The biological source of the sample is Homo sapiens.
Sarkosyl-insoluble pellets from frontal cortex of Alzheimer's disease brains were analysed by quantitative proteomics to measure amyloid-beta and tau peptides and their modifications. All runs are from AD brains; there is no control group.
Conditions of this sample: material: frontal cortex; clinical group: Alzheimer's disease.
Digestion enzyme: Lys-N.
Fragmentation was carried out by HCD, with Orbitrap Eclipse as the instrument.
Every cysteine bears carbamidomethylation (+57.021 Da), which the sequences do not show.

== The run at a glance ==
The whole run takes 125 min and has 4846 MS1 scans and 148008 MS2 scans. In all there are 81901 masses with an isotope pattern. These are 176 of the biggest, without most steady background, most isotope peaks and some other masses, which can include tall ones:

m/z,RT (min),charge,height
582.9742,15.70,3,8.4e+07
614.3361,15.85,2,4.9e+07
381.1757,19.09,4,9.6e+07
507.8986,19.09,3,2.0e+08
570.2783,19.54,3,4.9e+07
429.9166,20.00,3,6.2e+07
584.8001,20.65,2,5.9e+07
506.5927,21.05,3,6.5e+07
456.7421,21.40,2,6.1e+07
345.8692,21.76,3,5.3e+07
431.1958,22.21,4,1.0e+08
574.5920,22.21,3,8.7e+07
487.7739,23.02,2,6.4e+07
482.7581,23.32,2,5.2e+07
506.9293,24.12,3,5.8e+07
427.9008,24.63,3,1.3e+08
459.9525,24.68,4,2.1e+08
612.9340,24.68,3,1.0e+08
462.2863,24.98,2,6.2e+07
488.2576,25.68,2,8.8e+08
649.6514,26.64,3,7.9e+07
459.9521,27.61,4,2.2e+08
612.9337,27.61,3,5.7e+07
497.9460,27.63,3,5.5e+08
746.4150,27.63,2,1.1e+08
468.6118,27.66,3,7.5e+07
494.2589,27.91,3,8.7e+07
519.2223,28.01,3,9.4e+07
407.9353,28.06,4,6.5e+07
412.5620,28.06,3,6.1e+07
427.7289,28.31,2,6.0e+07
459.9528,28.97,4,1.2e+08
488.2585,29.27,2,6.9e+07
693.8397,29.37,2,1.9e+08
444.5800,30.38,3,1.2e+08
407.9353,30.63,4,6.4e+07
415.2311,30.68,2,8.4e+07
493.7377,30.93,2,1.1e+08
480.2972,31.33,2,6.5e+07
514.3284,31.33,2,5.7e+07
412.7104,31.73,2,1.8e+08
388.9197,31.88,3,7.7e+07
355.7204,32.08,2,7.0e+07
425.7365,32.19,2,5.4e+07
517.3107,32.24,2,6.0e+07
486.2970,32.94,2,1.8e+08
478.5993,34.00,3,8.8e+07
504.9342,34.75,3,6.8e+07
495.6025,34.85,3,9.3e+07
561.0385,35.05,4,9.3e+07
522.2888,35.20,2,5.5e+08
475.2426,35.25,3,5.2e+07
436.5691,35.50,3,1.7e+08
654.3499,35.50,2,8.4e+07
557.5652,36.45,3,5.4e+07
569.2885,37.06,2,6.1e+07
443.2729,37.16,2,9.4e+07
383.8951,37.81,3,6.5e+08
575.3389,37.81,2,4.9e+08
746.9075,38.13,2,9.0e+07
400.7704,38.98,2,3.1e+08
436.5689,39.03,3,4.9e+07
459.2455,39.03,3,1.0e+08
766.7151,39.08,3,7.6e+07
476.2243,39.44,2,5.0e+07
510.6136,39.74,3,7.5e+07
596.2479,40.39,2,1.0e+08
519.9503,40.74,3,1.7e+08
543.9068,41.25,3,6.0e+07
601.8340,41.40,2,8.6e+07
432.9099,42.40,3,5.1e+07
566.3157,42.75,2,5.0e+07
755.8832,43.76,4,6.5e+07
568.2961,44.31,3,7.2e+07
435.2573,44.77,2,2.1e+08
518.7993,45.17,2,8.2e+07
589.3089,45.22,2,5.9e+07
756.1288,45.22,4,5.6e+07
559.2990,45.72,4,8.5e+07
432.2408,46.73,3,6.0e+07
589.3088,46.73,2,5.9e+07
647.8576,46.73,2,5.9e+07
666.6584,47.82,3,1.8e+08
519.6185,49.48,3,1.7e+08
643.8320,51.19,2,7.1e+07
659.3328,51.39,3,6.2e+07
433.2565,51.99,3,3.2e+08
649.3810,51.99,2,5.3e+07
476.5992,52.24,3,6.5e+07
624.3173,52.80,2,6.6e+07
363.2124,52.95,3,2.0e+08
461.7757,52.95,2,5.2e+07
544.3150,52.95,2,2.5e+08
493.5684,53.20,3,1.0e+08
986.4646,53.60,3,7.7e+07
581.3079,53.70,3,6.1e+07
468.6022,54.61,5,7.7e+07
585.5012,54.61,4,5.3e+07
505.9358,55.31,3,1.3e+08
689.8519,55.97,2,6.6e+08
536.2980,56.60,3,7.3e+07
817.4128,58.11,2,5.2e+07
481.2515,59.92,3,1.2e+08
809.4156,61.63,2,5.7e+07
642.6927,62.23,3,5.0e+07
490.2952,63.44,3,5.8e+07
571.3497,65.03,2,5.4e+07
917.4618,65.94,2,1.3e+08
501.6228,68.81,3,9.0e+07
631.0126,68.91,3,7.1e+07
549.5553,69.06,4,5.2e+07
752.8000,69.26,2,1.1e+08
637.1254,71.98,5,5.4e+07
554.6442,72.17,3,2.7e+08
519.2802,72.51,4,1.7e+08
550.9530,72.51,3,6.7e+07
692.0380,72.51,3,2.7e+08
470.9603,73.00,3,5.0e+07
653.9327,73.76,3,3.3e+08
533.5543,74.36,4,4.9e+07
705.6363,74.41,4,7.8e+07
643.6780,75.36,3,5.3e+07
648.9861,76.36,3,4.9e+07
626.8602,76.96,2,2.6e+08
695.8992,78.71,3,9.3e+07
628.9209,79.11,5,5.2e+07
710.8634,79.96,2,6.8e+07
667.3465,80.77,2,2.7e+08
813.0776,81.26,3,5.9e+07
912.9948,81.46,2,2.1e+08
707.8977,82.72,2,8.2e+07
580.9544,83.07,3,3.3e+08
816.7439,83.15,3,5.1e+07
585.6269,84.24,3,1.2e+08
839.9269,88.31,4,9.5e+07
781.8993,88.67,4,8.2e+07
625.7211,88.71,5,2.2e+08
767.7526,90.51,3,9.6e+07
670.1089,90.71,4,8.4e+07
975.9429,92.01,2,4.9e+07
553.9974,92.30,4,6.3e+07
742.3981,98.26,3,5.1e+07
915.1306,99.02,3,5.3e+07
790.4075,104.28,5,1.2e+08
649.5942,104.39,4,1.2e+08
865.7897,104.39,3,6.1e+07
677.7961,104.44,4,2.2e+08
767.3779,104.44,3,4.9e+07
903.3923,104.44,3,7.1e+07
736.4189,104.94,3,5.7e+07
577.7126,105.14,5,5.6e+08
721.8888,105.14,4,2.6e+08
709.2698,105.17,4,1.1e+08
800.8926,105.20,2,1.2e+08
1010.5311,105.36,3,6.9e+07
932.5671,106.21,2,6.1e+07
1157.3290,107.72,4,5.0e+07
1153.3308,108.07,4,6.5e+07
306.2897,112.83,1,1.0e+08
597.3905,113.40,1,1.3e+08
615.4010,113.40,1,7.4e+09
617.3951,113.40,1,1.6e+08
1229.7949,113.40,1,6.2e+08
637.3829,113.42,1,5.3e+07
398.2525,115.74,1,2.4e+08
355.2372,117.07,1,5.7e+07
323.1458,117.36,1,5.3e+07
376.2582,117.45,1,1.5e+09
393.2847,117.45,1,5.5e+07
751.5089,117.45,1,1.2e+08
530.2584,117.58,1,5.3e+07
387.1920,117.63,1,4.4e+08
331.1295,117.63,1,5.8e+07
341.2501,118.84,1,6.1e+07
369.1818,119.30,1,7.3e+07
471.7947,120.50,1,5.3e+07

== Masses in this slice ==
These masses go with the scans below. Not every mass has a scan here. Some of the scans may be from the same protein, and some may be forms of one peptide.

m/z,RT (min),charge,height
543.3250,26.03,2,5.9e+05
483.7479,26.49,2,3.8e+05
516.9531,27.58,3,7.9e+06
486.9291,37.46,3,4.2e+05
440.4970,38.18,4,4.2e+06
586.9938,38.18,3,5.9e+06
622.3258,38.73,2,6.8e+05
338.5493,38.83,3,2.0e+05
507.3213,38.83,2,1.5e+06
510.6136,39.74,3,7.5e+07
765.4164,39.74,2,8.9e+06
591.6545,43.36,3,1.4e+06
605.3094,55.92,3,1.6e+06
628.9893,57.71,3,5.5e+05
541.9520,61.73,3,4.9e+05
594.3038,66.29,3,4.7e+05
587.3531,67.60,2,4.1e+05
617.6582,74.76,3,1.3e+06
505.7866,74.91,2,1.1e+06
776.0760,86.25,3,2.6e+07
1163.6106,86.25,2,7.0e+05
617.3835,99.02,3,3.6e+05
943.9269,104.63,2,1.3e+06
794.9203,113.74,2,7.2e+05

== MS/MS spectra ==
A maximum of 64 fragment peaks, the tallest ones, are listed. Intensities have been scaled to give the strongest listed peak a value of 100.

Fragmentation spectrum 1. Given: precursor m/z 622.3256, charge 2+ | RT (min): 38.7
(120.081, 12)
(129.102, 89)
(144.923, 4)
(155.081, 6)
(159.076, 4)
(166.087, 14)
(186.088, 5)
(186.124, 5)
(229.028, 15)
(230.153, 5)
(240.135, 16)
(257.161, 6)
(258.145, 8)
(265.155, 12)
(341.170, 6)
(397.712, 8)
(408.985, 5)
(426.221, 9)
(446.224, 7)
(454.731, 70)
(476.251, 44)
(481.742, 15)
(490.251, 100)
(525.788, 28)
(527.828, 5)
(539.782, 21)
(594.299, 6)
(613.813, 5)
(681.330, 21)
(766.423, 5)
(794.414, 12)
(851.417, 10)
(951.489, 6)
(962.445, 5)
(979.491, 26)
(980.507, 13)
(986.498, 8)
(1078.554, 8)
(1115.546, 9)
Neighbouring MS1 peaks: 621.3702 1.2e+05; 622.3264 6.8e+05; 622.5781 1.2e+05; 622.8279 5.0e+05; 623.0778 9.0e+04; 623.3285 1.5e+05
Ion assignments: Imm-F at 120.081; int. AS at 159.076; y1 at 166.087; int. GGA at 186.088; a2 at 230.153; b2-H2O at 240.135; b2 at 258.145; y2 at 265.155; b6++ at 341.170; b7++ at 397.712; b8++ at 426.221; b9-NH3++ at 446.224; b9++ at 454.731; b10-NH3++ at 481.742; b10++ at 490.251; b11++ at 539.782; precursor-NH3++ at 613.813; b6 at 681.330; a7 at 766.423; b7 at 794.414; b10 at 979.491; y10 at 986.498; b11 at 1078.554; y11 at 1115.546
Candidate sequences:
1. KEQASHLGGAVF (99%)

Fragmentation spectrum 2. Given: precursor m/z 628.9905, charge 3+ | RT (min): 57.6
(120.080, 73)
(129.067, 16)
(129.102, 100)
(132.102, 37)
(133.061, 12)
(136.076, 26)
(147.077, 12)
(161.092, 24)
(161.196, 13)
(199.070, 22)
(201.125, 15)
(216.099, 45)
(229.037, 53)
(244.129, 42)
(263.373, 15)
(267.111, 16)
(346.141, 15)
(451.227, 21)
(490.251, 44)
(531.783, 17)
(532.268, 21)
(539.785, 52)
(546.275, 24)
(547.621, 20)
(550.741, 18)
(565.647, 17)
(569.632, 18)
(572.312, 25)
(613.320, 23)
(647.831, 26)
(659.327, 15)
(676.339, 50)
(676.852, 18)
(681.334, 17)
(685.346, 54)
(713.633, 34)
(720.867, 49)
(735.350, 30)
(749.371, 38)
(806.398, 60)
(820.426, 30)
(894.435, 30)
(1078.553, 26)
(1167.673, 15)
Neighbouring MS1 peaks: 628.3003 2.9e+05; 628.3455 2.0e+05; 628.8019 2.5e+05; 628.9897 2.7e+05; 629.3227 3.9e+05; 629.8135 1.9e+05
Relative to scan 1, the neutral mass is about 641.31 Da heavier. The peaks in common include scan 1's b6, b10++ and b11++.
Ion assignments: Imm-F at 120.080; int. GA at 129.067; y2 at 161.092; int. SGA at 216.099; b10++ at 490.251; b11++ at 539.785; b12++ at 613.320; b13-H2O++ at 647.831; b14-H2O++ at 676.339; b6 at 681.334; b14++ at 685.346; b15++ at 720.867; b16++ at 749.371; b17++ at 806.398
Candidate sequences:
1. KEQASHLGGAVFSGAGNIAA (90%)

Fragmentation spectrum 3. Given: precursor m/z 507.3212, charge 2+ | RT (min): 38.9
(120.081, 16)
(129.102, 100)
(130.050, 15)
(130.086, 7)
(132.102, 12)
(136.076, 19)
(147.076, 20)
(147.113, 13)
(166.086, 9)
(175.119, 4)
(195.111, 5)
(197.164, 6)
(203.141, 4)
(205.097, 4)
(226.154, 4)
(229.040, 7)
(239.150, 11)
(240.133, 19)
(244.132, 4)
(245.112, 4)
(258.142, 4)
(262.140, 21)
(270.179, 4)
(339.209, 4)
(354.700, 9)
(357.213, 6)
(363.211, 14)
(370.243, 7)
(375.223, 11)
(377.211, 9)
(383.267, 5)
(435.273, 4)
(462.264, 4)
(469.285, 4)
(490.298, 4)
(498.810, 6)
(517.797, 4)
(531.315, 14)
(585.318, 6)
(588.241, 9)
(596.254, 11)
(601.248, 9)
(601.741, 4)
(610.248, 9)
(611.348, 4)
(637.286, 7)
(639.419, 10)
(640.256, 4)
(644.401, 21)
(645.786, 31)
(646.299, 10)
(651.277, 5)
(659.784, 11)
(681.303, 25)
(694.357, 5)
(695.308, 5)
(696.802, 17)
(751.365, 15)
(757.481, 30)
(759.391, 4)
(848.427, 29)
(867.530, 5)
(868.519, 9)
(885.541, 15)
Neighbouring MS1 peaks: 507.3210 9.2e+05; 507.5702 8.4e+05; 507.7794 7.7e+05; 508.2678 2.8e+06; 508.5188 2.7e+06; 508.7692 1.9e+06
Ion assignments: y1-H2O at 129.102; y1-NH3 at 130.086; y1 at 147.113; b2-H2O at 239.150; b2-NH3 at 240.133; y2-H2O at 244.132; y2-NH3 at 245.112; y2 at 262.140; int. LGV at 270.179; y3-H2O at 357.213; b3 at 370.243; y3 at 375.223; int. ILGV at 383.267; precursor-NH3++ at 498.810; y5 at 531.315; b6 at 639.419; y6 at 644.401; y7 at 757.481; b8 at 867.530; y8-NH3 at 868.519; y8 at 885.541
Candidate sequences:
1. KQILGVIDK (99%)

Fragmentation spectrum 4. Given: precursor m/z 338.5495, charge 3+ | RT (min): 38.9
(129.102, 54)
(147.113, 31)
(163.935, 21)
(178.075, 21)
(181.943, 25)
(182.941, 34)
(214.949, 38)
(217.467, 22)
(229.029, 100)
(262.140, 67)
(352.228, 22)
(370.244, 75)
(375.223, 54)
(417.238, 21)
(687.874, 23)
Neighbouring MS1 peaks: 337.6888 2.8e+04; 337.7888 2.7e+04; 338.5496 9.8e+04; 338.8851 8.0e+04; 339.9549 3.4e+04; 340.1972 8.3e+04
The same neutral mass as scan 3, in a different charge state and at about the same time. The peaks in common include scan 3's b3, y1, y2 and y3.
Ion assignments: y1-H2O at 129.102; y1 at 147.113; y2 at 262.140; b3-H2O at 352.228; b3 at 370.244; y3 at 375.223
Candidate sequences:
1. KQILGVIDK (99%)

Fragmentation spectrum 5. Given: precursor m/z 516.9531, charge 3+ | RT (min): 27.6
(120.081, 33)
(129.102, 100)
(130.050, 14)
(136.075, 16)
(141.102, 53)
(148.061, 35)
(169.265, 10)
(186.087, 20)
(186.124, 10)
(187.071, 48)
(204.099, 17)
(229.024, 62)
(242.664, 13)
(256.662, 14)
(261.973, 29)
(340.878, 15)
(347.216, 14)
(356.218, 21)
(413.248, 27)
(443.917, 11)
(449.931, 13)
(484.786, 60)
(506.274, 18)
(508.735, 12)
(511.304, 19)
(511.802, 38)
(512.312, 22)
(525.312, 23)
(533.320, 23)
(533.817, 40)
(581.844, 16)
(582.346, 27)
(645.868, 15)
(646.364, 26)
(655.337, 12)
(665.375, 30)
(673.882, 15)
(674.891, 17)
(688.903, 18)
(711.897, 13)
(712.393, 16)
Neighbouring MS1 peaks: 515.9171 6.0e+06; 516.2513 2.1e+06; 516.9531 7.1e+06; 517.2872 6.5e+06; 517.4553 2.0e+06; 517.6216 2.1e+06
Ion assignments: no ion series assigned
Candidate sequences: no confident match

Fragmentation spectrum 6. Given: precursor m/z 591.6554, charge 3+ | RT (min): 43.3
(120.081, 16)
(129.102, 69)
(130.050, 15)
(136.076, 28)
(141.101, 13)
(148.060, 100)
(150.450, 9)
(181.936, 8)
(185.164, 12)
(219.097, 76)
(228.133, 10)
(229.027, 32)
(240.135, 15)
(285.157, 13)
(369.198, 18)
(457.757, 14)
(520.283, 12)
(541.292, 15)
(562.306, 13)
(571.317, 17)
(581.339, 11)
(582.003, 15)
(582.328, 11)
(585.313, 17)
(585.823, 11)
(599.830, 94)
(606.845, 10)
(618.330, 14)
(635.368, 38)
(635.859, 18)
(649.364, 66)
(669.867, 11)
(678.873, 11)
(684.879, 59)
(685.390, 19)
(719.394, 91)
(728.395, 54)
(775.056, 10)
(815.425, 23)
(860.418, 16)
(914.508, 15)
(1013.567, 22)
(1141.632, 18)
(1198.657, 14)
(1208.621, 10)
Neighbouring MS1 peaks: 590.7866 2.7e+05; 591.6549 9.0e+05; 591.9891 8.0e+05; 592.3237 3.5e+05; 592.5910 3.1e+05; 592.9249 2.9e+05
Ion assignments: a2 at 129.102; y1-H2O at 130.050; y1 at 148.060; y2 at 219.097; b5-H2O++ at 228.133; int. VQG at 285.157; b9++ at 457.757; b11-H2O++ at 562.306; b11++ at 571.317; b12++ at 599.830; b13++ at 649.364; b14++ at 684.879; b15-H2O++ at 719.394; b15++ at 728.395; b8 at 815.425; b9 at 914.508; b10 at 1013.567; b11 at 1141.632; b12 at 1198.657
Candidate sequences:
1. VGSKTREGVVQGVASVAE (99%)

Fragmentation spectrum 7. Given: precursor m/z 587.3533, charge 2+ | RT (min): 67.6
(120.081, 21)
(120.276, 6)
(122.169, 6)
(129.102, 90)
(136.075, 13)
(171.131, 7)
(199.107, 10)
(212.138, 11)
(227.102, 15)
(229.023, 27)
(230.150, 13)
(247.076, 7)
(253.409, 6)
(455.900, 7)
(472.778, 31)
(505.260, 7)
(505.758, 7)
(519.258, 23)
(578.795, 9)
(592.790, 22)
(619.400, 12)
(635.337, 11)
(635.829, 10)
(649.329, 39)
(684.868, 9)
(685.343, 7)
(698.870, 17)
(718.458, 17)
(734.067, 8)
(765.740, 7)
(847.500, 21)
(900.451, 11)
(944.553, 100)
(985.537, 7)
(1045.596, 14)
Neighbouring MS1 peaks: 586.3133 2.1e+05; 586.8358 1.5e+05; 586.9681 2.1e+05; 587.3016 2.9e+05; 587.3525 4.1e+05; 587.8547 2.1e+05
Ion assignments: Imm-F at 120.081; b2-H2O at 212.138; b2 at 230.150; y8++ at 472.778; y6 at 718.458; y7 at 847.500; y8 at 944.553; y9 at 1045.596
Candidate sequences:
1. KTPEVIRLFA (99%)

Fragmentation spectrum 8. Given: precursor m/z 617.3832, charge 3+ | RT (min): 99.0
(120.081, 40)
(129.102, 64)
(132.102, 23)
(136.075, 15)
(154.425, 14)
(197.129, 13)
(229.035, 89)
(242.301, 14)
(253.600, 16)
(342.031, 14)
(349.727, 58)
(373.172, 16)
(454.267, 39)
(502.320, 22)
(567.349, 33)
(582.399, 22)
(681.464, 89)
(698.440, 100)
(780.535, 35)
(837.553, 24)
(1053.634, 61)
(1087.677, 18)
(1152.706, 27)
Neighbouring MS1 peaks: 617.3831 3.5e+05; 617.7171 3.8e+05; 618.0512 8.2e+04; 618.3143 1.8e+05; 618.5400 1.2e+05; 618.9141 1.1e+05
Ion assignments: y1 at 132.102; int. VP at 197.129; y6++ at 349.727; int. VGTD at 373.172; int. PVKE at 454.267; y4 at 502.320; int. PVKEL at 567.349; b6 at 582.399; b7 at 681.464; y6 at 698.440; b8 at 780.535; b9 at 837.553; b11 at 1053.634; b12 at 1152.706
Candidate sequences:
1. KGILLGVVGTDVPVKELL (90%)

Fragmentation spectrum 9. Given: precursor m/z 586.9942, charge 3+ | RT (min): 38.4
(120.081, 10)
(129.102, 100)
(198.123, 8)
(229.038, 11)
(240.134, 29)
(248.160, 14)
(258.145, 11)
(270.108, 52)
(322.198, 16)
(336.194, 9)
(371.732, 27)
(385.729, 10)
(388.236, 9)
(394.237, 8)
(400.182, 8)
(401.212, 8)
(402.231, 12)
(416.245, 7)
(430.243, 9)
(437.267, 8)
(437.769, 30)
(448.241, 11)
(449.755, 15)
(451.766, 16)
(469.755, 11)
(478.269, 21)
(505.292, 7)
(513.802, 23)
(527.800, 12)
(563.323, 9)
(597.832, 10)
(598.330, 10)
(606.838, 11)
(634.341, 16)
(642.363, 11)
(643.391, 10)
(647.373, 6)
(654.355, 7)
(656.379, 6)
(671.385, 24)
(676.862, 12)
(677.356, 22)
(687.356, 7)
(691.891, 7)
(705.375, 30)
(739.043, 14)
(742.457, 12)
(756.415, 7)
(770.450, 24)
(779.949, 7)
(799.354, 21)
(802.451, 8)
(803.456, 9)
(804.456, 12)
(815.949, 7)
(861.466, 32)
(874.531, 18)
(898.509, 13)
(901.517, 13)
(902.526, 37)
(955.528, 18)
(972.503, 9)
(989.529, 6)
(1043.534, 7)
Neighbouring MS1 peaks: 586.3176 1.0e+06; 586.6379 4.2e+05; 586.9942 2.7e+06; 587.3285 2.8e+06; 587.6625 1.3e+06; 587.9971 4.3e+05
Ion assignments: int. VAS-H2O at 240.134; y2 at 248.160; int. VAS at 258.145; b6++ at 336.194; b7++ at 385.729; y4 at 448.241; b8++ at 449.755; b9-NH3++ at 469.755; b9++ at 478.269; b10++ at 527.800; b11++ at 563.323; b12-H2O++ at 597.832; b12-NH3++ at 598.330; b12++ at 606.838; y6 at 634.341; a6 at 643.391; b13-H2O++ at 647.373; b6-NH3 at 654.355; b13++ at 656.379; b6 at 671.385; y14++ at 687.356; b14++ at 691.891; y7 at 705.375; a7 at 742.457; b15++ at 756.415; b7 at 770.450; y8 at 804.456; y16++ at 815.949; y9 at 861.466; b8 at 898.509; b9 at 955.528; y10-NH3 at 972.503; y10 at 989.529
Candidate sequences:
1. KTREGVVQGVASVAEKT (99%)

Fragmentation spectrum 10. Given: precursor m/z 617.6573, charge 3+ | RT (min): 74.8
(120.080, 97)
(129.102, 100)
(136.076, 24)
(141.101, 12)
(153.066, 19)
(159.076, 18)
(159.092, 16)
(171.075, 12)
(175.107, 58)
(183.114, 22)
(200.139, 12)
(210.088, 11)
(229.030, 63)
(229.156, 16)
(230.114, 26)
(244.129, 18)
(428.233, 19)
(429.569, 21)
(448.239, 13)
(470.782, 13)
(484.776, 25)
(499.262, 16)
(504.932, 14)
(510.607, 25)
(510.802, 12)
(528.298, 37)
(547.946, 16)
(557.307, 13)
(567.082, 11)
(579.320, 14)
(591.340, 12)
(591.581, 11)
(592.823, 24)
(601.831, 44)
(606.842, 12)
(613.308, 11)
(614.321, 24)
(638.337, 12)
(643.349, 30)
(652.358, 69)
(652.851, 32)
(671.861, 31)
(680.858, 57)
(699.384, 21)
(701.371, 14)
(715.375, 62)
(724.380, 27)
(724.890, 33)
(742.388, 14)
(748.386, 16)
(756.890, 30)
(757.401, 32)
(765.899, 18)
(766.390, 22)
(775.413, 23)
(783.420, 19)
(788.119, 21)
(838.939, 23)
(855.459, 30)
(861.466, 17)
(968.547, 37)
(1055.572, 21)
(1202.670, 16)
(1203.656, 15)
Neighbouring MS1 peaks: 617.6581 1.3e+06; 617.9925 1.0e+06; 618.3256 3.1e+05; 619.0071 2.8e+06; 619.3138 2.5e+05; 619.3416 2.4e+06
Ion assignments: Imm-F at 120.080; int. TG at 159.076; y2 at 175.107; int. TQ at 230.114; b2 at 244.129; b7++ at 428.233; b8++ at 484.776; int. ERVN at 499.262; b9++ at 528.298; b10-H2O++ at 592.823; b10++ at 601.831; b11-H2O++ at 643.349; b11++ at 652.358; b12-H2O++ at 671.861; b12++ at 680.858; b13-H2O++ at 715.375; b13++ at 724.380; b6 at 742.388; b14-H2O++ at 765.899; b14-NH3++ at 766.390; b15++ at 838.939; b7 at 855.459; b8 at 968.547; b9 at 1055.572; b10 at 1202.670
Candidate sequences:
1. KDERVNLLSFTGSTQVG (99%)

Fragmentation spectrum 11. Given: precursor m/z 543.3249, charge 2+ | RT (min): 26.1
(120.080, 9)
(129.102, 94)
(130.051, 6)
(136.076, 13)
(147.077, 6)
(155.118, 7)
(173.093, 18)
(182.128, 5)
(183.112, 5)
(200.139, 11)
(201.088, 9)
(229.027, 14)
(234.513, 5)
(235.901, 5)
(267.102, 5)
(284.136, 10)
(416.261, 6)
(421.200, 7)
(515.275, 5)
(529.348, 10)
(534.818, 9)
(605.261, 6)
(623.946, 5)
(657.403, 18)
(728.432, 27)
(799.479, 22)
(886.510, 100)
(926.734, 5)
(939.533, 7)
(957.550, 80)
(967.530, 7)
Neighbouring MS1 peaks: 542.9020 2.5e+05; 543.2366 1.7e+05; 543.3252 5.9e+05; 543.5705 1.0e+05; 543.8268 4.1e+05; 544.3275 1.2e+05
Ion assignments: y1-NH3 at 130.051; y1 at 147.077; b2-H2O at 182.128; b2-NH3 at 183.112; b2 at 200.139; y3 at 416.261; y4 at 529.348; precursor-NH3++ at 534.818; y5 at 657.403; y7 at 799.479; y8 at 886.510; y9-H2O at 939.533; y9 at 957.550
Candidate sequences:
1. KASAAQLRIQ (99%)

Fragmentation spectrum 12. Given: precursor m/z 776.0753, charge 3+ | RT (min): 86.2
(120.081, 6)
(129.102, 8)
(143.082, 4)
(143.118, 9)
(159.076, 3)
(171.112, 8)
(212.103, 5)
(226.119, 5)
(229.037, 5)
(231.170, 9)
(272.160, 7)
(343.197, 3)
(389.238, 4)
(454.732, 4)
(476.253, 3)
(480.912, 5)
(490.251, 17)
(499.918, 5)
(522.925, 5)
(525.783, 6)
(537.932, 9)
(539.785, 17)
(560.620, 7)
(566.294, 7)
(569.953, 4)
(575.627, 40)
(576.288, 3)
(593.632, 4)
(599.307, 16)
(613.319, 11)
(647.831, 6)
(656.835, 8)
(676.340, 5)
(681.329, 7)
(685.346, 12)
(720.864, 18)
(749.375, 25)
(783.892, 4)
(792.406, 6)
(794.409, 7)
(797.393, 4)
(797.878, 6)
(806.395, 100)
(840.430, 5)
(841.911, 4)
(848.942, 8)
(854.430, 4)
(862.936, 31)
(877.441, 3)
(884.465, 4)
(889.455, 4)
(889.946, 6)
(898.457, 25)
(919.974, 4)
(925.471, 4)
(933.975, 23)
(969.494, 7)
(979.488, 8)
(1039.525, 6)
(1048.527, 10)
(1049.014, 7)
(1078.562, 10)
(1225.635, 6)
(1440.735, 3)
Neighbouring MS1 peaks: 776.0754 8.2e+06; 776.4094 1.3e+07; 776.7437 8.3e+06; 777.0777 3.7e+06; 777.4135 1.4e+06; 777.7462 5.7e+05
Relative to scan 2, the neutral mass is about 441.25 Da heavier. Recurring here: that scan's b6, b10++, b11++, b12++, b14++, b15++, b16++ and b17++.
Ion assignments: Imm-F at 120.081; int. AA at 143.082; int. LG-CO at 143.118; int. AS at 159.076; int. LG at 171.112; y2 at 231.170; int. TGL at 272.160; int. ATGL at 343.197; y4 at 389.238; b9++ at 454.732; b10++ at 490.251; b11++ at 539.785; b12++ at 613.319; b13-H2O++ at 647.831; b13++ at 656.835; b14-H2O++ at 676.340; b6 at 681.329; b14++ at 685.346; b15++ at 720.864; b16++ at 749.375; b7 at 794.409; b17-H2O++ at 797.393; b17-NH3++ at 797.878; b17++ at 806.395; b18-NH3++ at 854.430; b18++ at 862.936; b19-H2O++ at 889.455; b19-NH3++ at 889.946; b19++ at 898.457; b20++ at 933.975; b21++ at 969.494; b10 at 979.488; b23-H2O++ at 1039.525; b23++ at 1048.527; b11 at 1078.562; b12 at 1225.635
Candidate sequences:
1. KEQASHLGGAVFSGAGNIAAATGLV (99%)

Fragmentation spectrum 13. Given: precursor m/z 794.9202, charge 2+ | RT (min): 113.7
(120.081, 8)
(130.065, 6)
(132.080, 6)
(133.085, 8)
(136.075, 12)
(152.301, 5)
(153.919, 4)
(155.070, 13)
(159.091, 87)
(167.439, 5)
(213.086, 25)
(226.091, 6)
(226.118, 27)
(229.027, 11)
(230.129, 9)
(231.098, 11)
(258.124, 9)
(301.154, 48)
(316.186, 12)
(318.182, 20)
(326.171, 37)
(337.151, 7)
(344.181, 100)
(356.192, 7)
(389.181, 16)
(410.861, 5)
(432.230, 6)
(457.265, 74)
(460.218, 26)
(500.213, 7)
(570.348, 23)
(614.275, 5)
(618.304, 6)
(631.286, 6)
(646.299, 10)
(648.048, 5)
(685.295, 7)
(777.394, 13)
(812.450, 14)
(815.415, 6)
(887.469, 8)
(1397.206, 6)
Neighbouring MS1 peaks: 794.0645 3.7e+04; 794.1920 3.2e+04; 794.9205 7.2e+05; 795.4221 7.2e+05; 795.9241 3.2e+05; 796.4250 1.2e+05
Ion assignments: Imm-Y at 136.075; Imm-W at 159.091; b2-H2O at 213.086; int. QP at 226.118; int. AW-CO at 230.129; b2 at 231.098; int. AW at 258.124; a3 at 316.186; y2 at 318.182; b3-H2O at 326.171; b3 at 344.181; int. INQ at 356.192; int. PQY at 389.181; b4 at 457.265; int. PQYA at 460.218; b5 at 570.348; int. PQYAW at 646.299; y6 at 777.394; b7 at 812.450
Candidate sequences:
1. (ac)-STLLINQPQYAWL (99%)

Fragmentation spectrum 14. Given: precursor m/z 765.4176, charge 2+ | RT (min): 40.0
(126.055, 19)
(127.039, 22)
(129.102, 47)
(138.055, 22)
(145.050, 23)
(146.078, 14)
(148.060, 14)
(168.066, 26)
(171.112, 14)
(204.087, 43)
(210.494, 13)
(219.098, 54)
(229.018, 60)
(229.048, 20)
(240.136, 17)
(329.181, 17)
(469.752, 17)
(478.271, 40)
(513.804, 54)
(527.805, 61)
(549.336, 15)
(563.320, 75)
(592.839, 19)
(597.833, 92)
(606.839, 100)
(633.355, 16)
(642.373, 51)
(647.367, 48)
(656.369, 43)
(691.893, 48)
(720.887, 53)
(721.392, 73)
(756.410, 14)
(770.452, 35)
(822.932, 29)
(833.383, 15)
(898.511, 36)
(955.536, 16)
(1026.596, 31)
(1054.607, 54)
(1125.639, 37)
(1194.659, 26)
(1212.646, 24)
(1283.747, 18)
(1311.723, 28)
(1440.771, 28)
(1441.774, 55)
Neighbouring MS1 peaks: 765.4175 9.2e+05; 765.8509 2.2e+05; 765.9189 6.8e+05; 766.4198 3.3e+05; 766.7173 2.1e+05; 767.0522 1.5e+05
Against scan 9, the neutral mass is about 229.14 Da lighter. The peaks in common include that scan's b8, b9, b9++, b10++, b11++, b12++, b13++ and b14++. Moved by the same mass: that scan's y4 to 219.098 (y2 here).
Ion assignments: y1 at 148.060; int. VA at 171.112; y2 at 219.098; int. ASVA at 329.181; b9-NH3++ at 469.752; b9++ at 478.271; b10++ at 527.805; b11++ at 563.320; b12-H2O++ at 597.833; b12++ at 606.839; b13-H2O++ at 647.367; b13++ at 656.369; b14++ at 691.893; precursor-H2O++ at 756.410; b7 at 770.452; b8 at 898.511; b9 at 955.536; b10 at 1054.607; b11 at 1125.639; b12-H2O at 1194.659; a13 at 1283.747; b13 at 1311.723
Candidate sequences:
1. KTREGVVQGVASVAE (99%)

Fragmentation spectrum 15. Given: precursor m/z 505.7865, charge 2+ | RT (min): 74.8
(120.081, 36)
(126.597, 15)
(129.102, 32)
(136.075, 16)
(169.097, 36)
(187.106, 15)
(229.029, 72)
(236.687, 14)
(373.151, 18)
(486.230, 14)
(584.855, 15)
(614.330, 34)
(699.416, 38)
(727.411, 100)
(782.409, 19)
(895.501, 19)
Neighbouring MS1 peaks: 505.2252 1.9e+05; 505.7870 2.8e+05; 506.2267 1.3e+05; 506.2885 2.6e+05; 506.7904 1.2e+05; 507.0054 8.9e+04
Ion assignments: y2-H2O at 169.097; y2 at 187.106; int. WAD at 373.151; b5 at 614.330; a6 at 699.416; b6 at 727.411; b8 at 895.501
Candidate sequences:
1. KIWADIPAP (99%)

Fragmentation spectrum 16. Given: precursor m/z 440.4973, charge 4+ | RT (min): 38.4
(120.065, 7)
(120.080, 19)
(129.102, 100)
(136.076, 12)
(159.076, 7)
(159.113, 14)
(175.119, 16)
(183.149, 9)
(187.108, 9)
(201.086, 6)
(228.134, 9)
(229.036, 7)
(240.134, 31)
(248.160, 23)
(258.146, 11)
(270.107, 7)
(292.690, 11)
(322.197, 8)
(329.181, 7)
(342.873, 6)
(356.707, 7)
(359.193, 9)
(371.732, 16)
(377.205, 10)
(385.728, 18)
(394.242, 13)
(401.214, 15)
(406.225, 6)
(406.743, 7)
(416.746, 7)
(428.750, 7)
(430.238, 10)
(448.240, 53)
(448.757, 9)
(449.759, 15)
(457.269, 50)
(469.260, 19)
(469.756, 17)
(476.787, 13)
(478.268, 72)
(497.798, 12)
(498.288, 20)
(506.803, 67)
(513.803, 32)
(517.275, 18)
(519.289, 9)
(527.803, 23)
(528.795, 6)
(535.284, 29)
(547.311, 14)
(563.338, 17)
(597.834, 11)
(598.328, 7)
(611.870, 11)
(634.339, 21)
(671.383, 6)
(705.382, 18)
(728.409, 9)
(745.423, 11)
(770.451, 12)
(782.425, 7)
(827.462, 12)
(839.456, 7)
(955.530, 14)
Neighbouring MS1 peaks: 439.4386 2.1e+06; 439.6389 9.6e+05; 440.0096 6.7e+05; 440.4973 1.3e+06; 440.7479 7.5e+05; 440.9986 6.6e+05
Same neutral mass as scan 9, at another charge and at about the same time. Shared peaks include scan 9's b8++, b9, b9++, b10++, y2, y4, y6 and y7.
Ion assignments: y1 at 120.065; int. GVA at 228.134; y2 at 248.160; b4++ at 258.146; int. AEK at 329.181; y3-H2O at 359.193; y3 at 377.205; b7++ at 385.728; y4 at 448.240; b8++ at 449.759; b9-H2O++ at 469.260; b9-NH3++ at 469.756; b9++ at 478.268; b10-NH3++ at 519.289; b10++ at 527.803; y5 at 547.311; b12-H2O++ at 597.834; b12-NH3++ at 598.328; y6 at 634.339; b6 at 671.383; y7 at 705.382; b7 at 770.451; b9 at 955.530
Candidate sequences:
1. KTREGVVQGVASVAEKT (99%)

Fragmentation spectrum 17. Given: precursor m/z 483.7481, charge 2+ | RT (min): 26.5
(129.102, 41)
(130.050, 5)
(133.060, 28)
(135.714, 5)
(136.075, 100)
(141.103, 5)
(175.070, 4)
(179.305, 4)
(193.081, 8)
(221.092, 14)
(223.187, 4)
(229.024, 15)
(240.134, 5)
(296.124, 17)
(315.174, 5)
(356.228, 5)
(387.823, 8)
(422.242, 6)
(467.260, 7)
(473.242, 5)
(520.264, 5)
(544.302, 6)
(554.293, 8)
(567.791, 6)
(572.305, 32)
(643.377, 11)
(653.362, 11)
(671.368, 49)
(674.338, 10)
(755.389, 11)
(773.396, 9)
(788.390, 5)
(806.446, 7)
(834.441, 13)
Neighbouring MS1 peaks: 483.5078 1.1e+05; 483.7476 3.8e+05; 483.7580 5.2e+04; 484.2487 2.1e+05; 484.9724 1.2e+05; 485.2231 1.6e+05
Ion assignments: y2 at 133.060; Imm-Y at 136.075; int. YG at 221.092; b2-H2O at 240.134; y3 at 296.124; b5 at 473.242; b6-H2O at 554.293; b6 at 572.305; a7 at 643.377; b7-H2O at 653.362; b7 at 671.368; a8 at 806.446; b8 at 834.441
Candidate sequences:
1. KEGGTVVYGG (90%)

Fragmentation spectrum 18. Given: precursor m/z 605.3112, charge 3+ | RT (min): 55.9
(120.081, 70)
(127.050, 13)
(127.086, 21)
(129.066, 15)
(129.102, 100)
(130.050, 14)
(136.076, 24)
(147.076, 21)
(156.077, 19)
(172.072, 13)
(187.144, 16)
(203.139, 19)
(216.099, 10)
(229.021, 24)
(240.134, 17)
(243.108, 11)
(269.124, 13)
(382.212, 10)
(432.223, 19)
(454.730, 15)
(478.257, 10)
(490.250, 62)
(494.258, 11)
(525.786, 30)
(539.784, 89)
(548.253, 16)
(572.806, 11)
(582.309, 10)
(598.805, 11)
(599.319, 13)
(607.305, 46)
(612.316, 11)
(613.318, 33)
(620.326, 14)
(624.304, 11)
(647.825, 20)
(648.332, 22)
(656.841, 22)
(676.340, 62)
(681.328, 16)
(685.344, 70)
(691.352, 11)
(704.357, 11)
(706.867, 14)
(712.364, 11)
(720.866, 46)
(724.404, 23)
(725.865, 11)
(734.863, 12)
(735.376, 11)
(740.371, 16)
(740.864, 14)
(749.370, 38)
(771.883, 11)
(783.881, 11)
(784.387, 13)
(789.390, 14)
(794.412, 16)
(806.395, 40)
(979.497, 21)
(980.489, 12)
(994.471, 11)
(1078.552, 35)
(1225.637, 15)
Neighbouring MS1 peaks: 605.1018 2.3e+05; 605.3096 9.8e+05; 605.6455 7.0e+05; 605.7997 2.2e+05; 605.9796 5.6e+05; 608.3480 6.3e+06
Relative to scan 2, this peptide measures about 71.04 Da lighter. The peaks in common include that scan's b6, b10++, b11++, b12++, b14++, b15++, b16++ and b17++.
Ion assignments: Imm-F at 120.081; int. GA at 129.066; int. GN at 172.072; y2 at 203.139; int. SGA at 216.099; b2-H2O at 240.134; int. AGN at 243.108; b9++ at 454.730; b10++ at 490.250; b11++ at 539.784; b12++ at 613.318; b13-H2O++ at 647.825; b13-H2O++ isotope at 648.332; b14-H2O++ at 676.340; b6 at 681.328; b14++ at 685.344; b15++ at 720.866; b16-H2O++ at 740.371; b16-NH3++ at 740.864; b16++ at 749.370; b7 at 794.412; b17++ at 806.395; b10 at 979.497; b11 at 1078.552; b12 at 1225.637
Candidate sequences:
1. KEQASHLGGAVFSGAGNIA (99%)

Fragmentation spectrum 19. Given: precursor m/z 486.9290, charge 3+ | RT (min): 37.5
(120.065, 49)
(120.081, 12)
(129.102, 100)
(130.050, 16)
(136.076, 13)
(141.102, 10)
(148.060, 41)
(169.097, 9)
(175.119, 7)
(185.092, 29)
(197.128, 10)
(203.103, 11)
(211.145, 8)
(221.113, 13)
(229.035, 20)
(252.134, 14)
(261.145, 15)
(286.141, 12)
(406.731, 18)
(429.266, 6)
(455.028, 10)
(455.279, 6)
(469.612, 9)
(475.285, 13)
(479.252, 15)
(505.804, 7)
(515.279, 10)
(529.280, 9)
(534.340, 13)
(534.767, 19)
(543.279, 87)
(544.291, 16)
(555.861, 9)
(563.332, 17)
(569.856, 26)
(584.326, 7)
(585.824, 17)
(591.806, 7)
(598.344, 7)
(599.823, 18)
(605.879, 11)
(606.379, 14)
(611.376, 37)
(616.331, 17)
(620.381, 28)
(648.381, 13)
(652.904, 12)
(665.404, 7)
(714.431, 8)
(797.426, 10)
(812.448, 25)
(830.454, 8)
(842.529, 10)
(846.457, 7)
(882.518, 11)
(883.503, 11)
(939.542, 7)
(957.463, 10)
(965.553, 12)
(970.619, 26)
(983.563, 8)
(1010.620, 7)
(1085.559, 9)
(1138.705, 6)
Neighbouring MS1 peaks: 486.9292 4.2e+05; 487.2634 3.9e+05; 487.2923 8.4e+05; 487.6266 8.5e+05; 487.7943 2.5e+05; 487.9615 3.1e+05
Ion assignments: y1-H2O at 130.050; y1 at 148.060; y2 at 261.145; b8++ at 479.252; y9++ at 529.280; b9-NH3++ at 534.767; b9++ at 543.279; b5 at 544.291; y10++ at 585.824; b10++ at 599.823; b9 at 1085.559
Candidate sequences:
1. KCLAAREQQILE (99%)

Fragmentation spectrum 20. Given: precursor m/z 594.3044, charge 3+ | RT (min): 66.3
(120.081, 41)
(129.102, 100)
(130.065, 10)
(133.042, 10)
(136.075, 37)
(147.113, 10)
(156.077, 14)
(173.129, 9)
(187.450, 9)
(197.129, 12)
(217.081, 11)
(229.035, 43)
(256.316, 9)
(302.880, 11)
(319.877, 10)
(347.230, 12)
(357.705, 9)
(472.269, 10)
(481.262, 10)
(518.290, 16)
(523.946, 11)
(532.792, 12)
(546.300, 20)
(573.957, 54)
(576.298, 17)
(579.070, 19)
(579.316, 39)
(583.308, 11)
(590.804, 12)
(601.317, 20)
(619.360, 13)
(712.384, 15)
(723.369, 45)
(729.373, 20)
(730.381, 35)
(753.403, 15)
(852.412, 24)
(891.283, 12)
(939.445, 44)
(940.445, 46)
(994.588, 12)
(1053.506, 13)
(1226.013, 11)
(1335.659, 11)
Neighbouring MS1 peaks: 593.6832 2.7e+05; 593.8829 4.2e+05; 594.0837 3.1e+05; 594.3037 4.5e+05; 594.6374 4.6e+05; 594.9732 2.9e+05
Ion assignments: Imm-F at 120.081; y1-H2O at 129.102; y1 at 147.113; y3 at 347.230; b4 at 472.269; y5 at 576.298; b5-H2O at 583.308; y10++ at 590.804; b5 at 601.317; y6 at 723.369; b6 at 729.373; y7 at 852.412; y8 at 939.445; y8 isotope at 940.445
Candidate sequences:
1. KETLEQLSEFNDSLK (99%)

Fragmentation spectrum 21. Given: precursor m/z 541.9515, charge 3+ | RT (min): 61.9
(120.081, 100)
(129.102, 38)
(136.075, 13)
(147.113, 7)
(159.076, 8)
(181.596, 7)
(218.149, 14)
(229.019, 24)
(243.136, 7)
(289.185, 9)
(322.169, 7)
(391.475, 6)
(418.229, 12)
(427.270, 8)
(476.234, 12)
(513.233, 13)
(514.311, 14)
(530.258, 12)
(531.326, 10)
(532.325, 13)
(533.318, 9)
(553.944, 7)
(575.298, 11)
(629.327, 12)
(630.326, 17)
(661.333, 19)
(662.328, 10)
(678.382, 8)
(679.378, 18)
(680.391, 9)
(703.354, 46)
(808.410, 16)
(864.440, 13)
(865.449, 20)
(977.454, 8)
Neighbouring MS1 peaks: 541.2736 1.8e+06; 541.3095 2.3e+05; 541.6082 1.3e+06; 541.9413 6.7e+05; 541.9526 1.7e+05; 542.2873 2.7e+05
Ion assignments: b2-H2O++ at 120.081; y1-H2O at 129.102; y1 at 147.113; y2 at 218.149; b6-H2O++ at 322.169; b4 at 427.270; y4 at 476.234; y5 at 575.298; b12-H2O++ at 630.326; b6 at 661.333; y7 at 703.354; b7 at 808.410
Candidate sequences:
1. KQAVSM(ox)FLGAVEEAK (99%)

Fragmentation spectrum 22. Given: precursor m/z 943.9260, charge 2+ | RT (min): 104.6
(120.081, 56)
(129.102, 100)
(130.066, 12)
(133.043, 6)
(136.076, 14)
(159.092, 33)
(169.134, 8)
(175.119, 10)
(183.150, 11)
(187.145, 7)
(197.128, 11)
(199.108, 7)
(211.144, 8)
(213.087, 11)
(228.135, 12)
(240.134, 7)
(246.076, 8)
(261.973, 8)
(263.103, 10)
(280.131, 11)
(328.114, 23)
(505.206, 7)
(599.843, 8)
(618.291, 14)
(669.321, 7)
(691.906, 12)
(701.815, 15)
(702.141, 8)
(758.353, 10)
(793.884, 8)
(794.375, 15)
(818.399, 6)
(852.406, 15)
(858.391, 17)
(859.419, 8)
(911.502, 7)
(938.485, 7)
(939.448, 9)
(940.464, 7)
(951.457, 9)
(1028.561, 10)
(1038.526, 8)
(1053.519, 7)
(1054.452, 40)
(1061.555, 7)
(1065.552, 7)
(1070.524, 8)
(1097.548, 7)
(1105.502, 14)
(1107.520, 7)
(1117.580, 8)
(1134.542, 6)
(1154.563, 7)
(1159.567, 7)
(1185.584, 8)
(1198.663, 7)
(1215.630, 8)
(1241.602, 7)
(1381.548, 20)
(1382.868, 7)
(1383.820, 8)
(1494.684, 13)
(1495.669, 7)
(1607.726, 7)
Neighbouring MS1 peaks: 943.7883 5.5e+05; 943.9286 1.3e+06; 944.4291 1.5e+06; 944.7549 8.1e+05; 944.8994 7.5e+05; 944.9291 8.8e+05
Ion assignments: Imm-F at 120.081; Imm-C(cam) at 133.043; y2-NH3 at 263.103; y2 at 280.131; int. DPD at 328.114; b4 at 505.206; b5 at 618.291; b7 at 852.406; b9 at 1054.452; b12 at 1381.548; b14 at 1607.726
Candidate sequences:
1. KTCDISFSDPDDLLNF (90%)

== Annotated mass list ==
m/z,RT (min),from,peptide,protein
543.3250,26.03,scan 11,KASAAQLRIQ,UBE2M
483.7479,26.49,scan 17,KEGGTVVYGG,ALDH7A1
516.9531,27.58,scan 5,no label,-
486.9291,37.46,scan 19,KCLAAREQQILE,MAP7D2
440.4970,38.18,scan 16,KTREGVVQGVASVAEKT,SNCB
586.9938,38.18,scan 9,KTREGVVQGVASVAEKT,SNCB
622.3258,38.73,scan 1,KEQASHLGGAVF,SNCB
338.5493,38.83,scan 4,KQILGVIDK,CAPRIN1
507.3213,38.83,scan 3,KQILGVIDK,CAPRIN1
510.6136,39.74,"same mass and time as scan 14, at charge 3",KTREGVVQGVASVAE,SNCB
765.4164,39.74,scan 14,KTREGVVQGVASVAE,SNCB
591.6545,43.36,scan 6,VGSKTREGVVQGVASVAE,SNCB
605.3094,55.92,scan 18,KEQASHLGGAVFSGAGNIA,SNCB
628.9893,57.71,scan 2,KEQASHLGGAVFSGAGNIAA,SNCB
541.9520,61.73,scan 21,KQAVSM(ox)FLGAVEEAK,ALDH7A1
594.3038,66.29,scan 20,KETLEQLSEFNDSLK,LZIC
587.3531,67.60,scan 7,KTPEVIRLFA,LZIC
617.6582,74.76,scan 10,KDERVNLLSFTGSTQVG,ALDH7A1
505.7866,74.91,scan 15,KIWADIPAP,ALDH7A1
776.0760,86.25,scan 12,KEQASHLGGAVFSGAGNIAAATGLV,SNCB
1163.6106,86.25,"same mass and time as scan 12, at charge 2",KEQASHLGGAVFSGAGNIAAATGLV,SNCB
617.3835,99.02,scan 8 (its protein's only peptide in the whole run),KGILLGVVGTDVPVKELL,CACNA2D3 (rests on one peptide)
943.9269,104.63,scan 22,KTCDISFSDPDDLLNF,UBE2M
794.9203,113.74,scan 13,(ac)-STLLINQPQYAWL,ALDH7A1

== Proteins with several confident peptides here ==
- Scans 1, 2, 6, 9, 12, 14, 16 and 18: 7 peptides of Beta-synuclein (SNCB, Q16143). These scans cover residues 40-84 of its 134 residues.
- Scans 7 and 20: 2 peptides of Protein LZIC (LZIC, Q8WZA0). These scans cover residues 47-61 and 90-99 of its 190 residues.
- Scans 10, 13, 15, 17 and 21: 5 peptides of Alpha-aminoadipic semialdehyde dehydrogenase (ALDH7A1, P49419). These scans cover residues 30-42, 100-108, 263-279 and 375-399 of its 539 residues.
- Scans 11 and 22: 2 peptides of NEDD8-conjugating enzyme Ubc12 (UBE2M, P61081). These scans cover residues 26-35 and 45-60 of its 183 residues.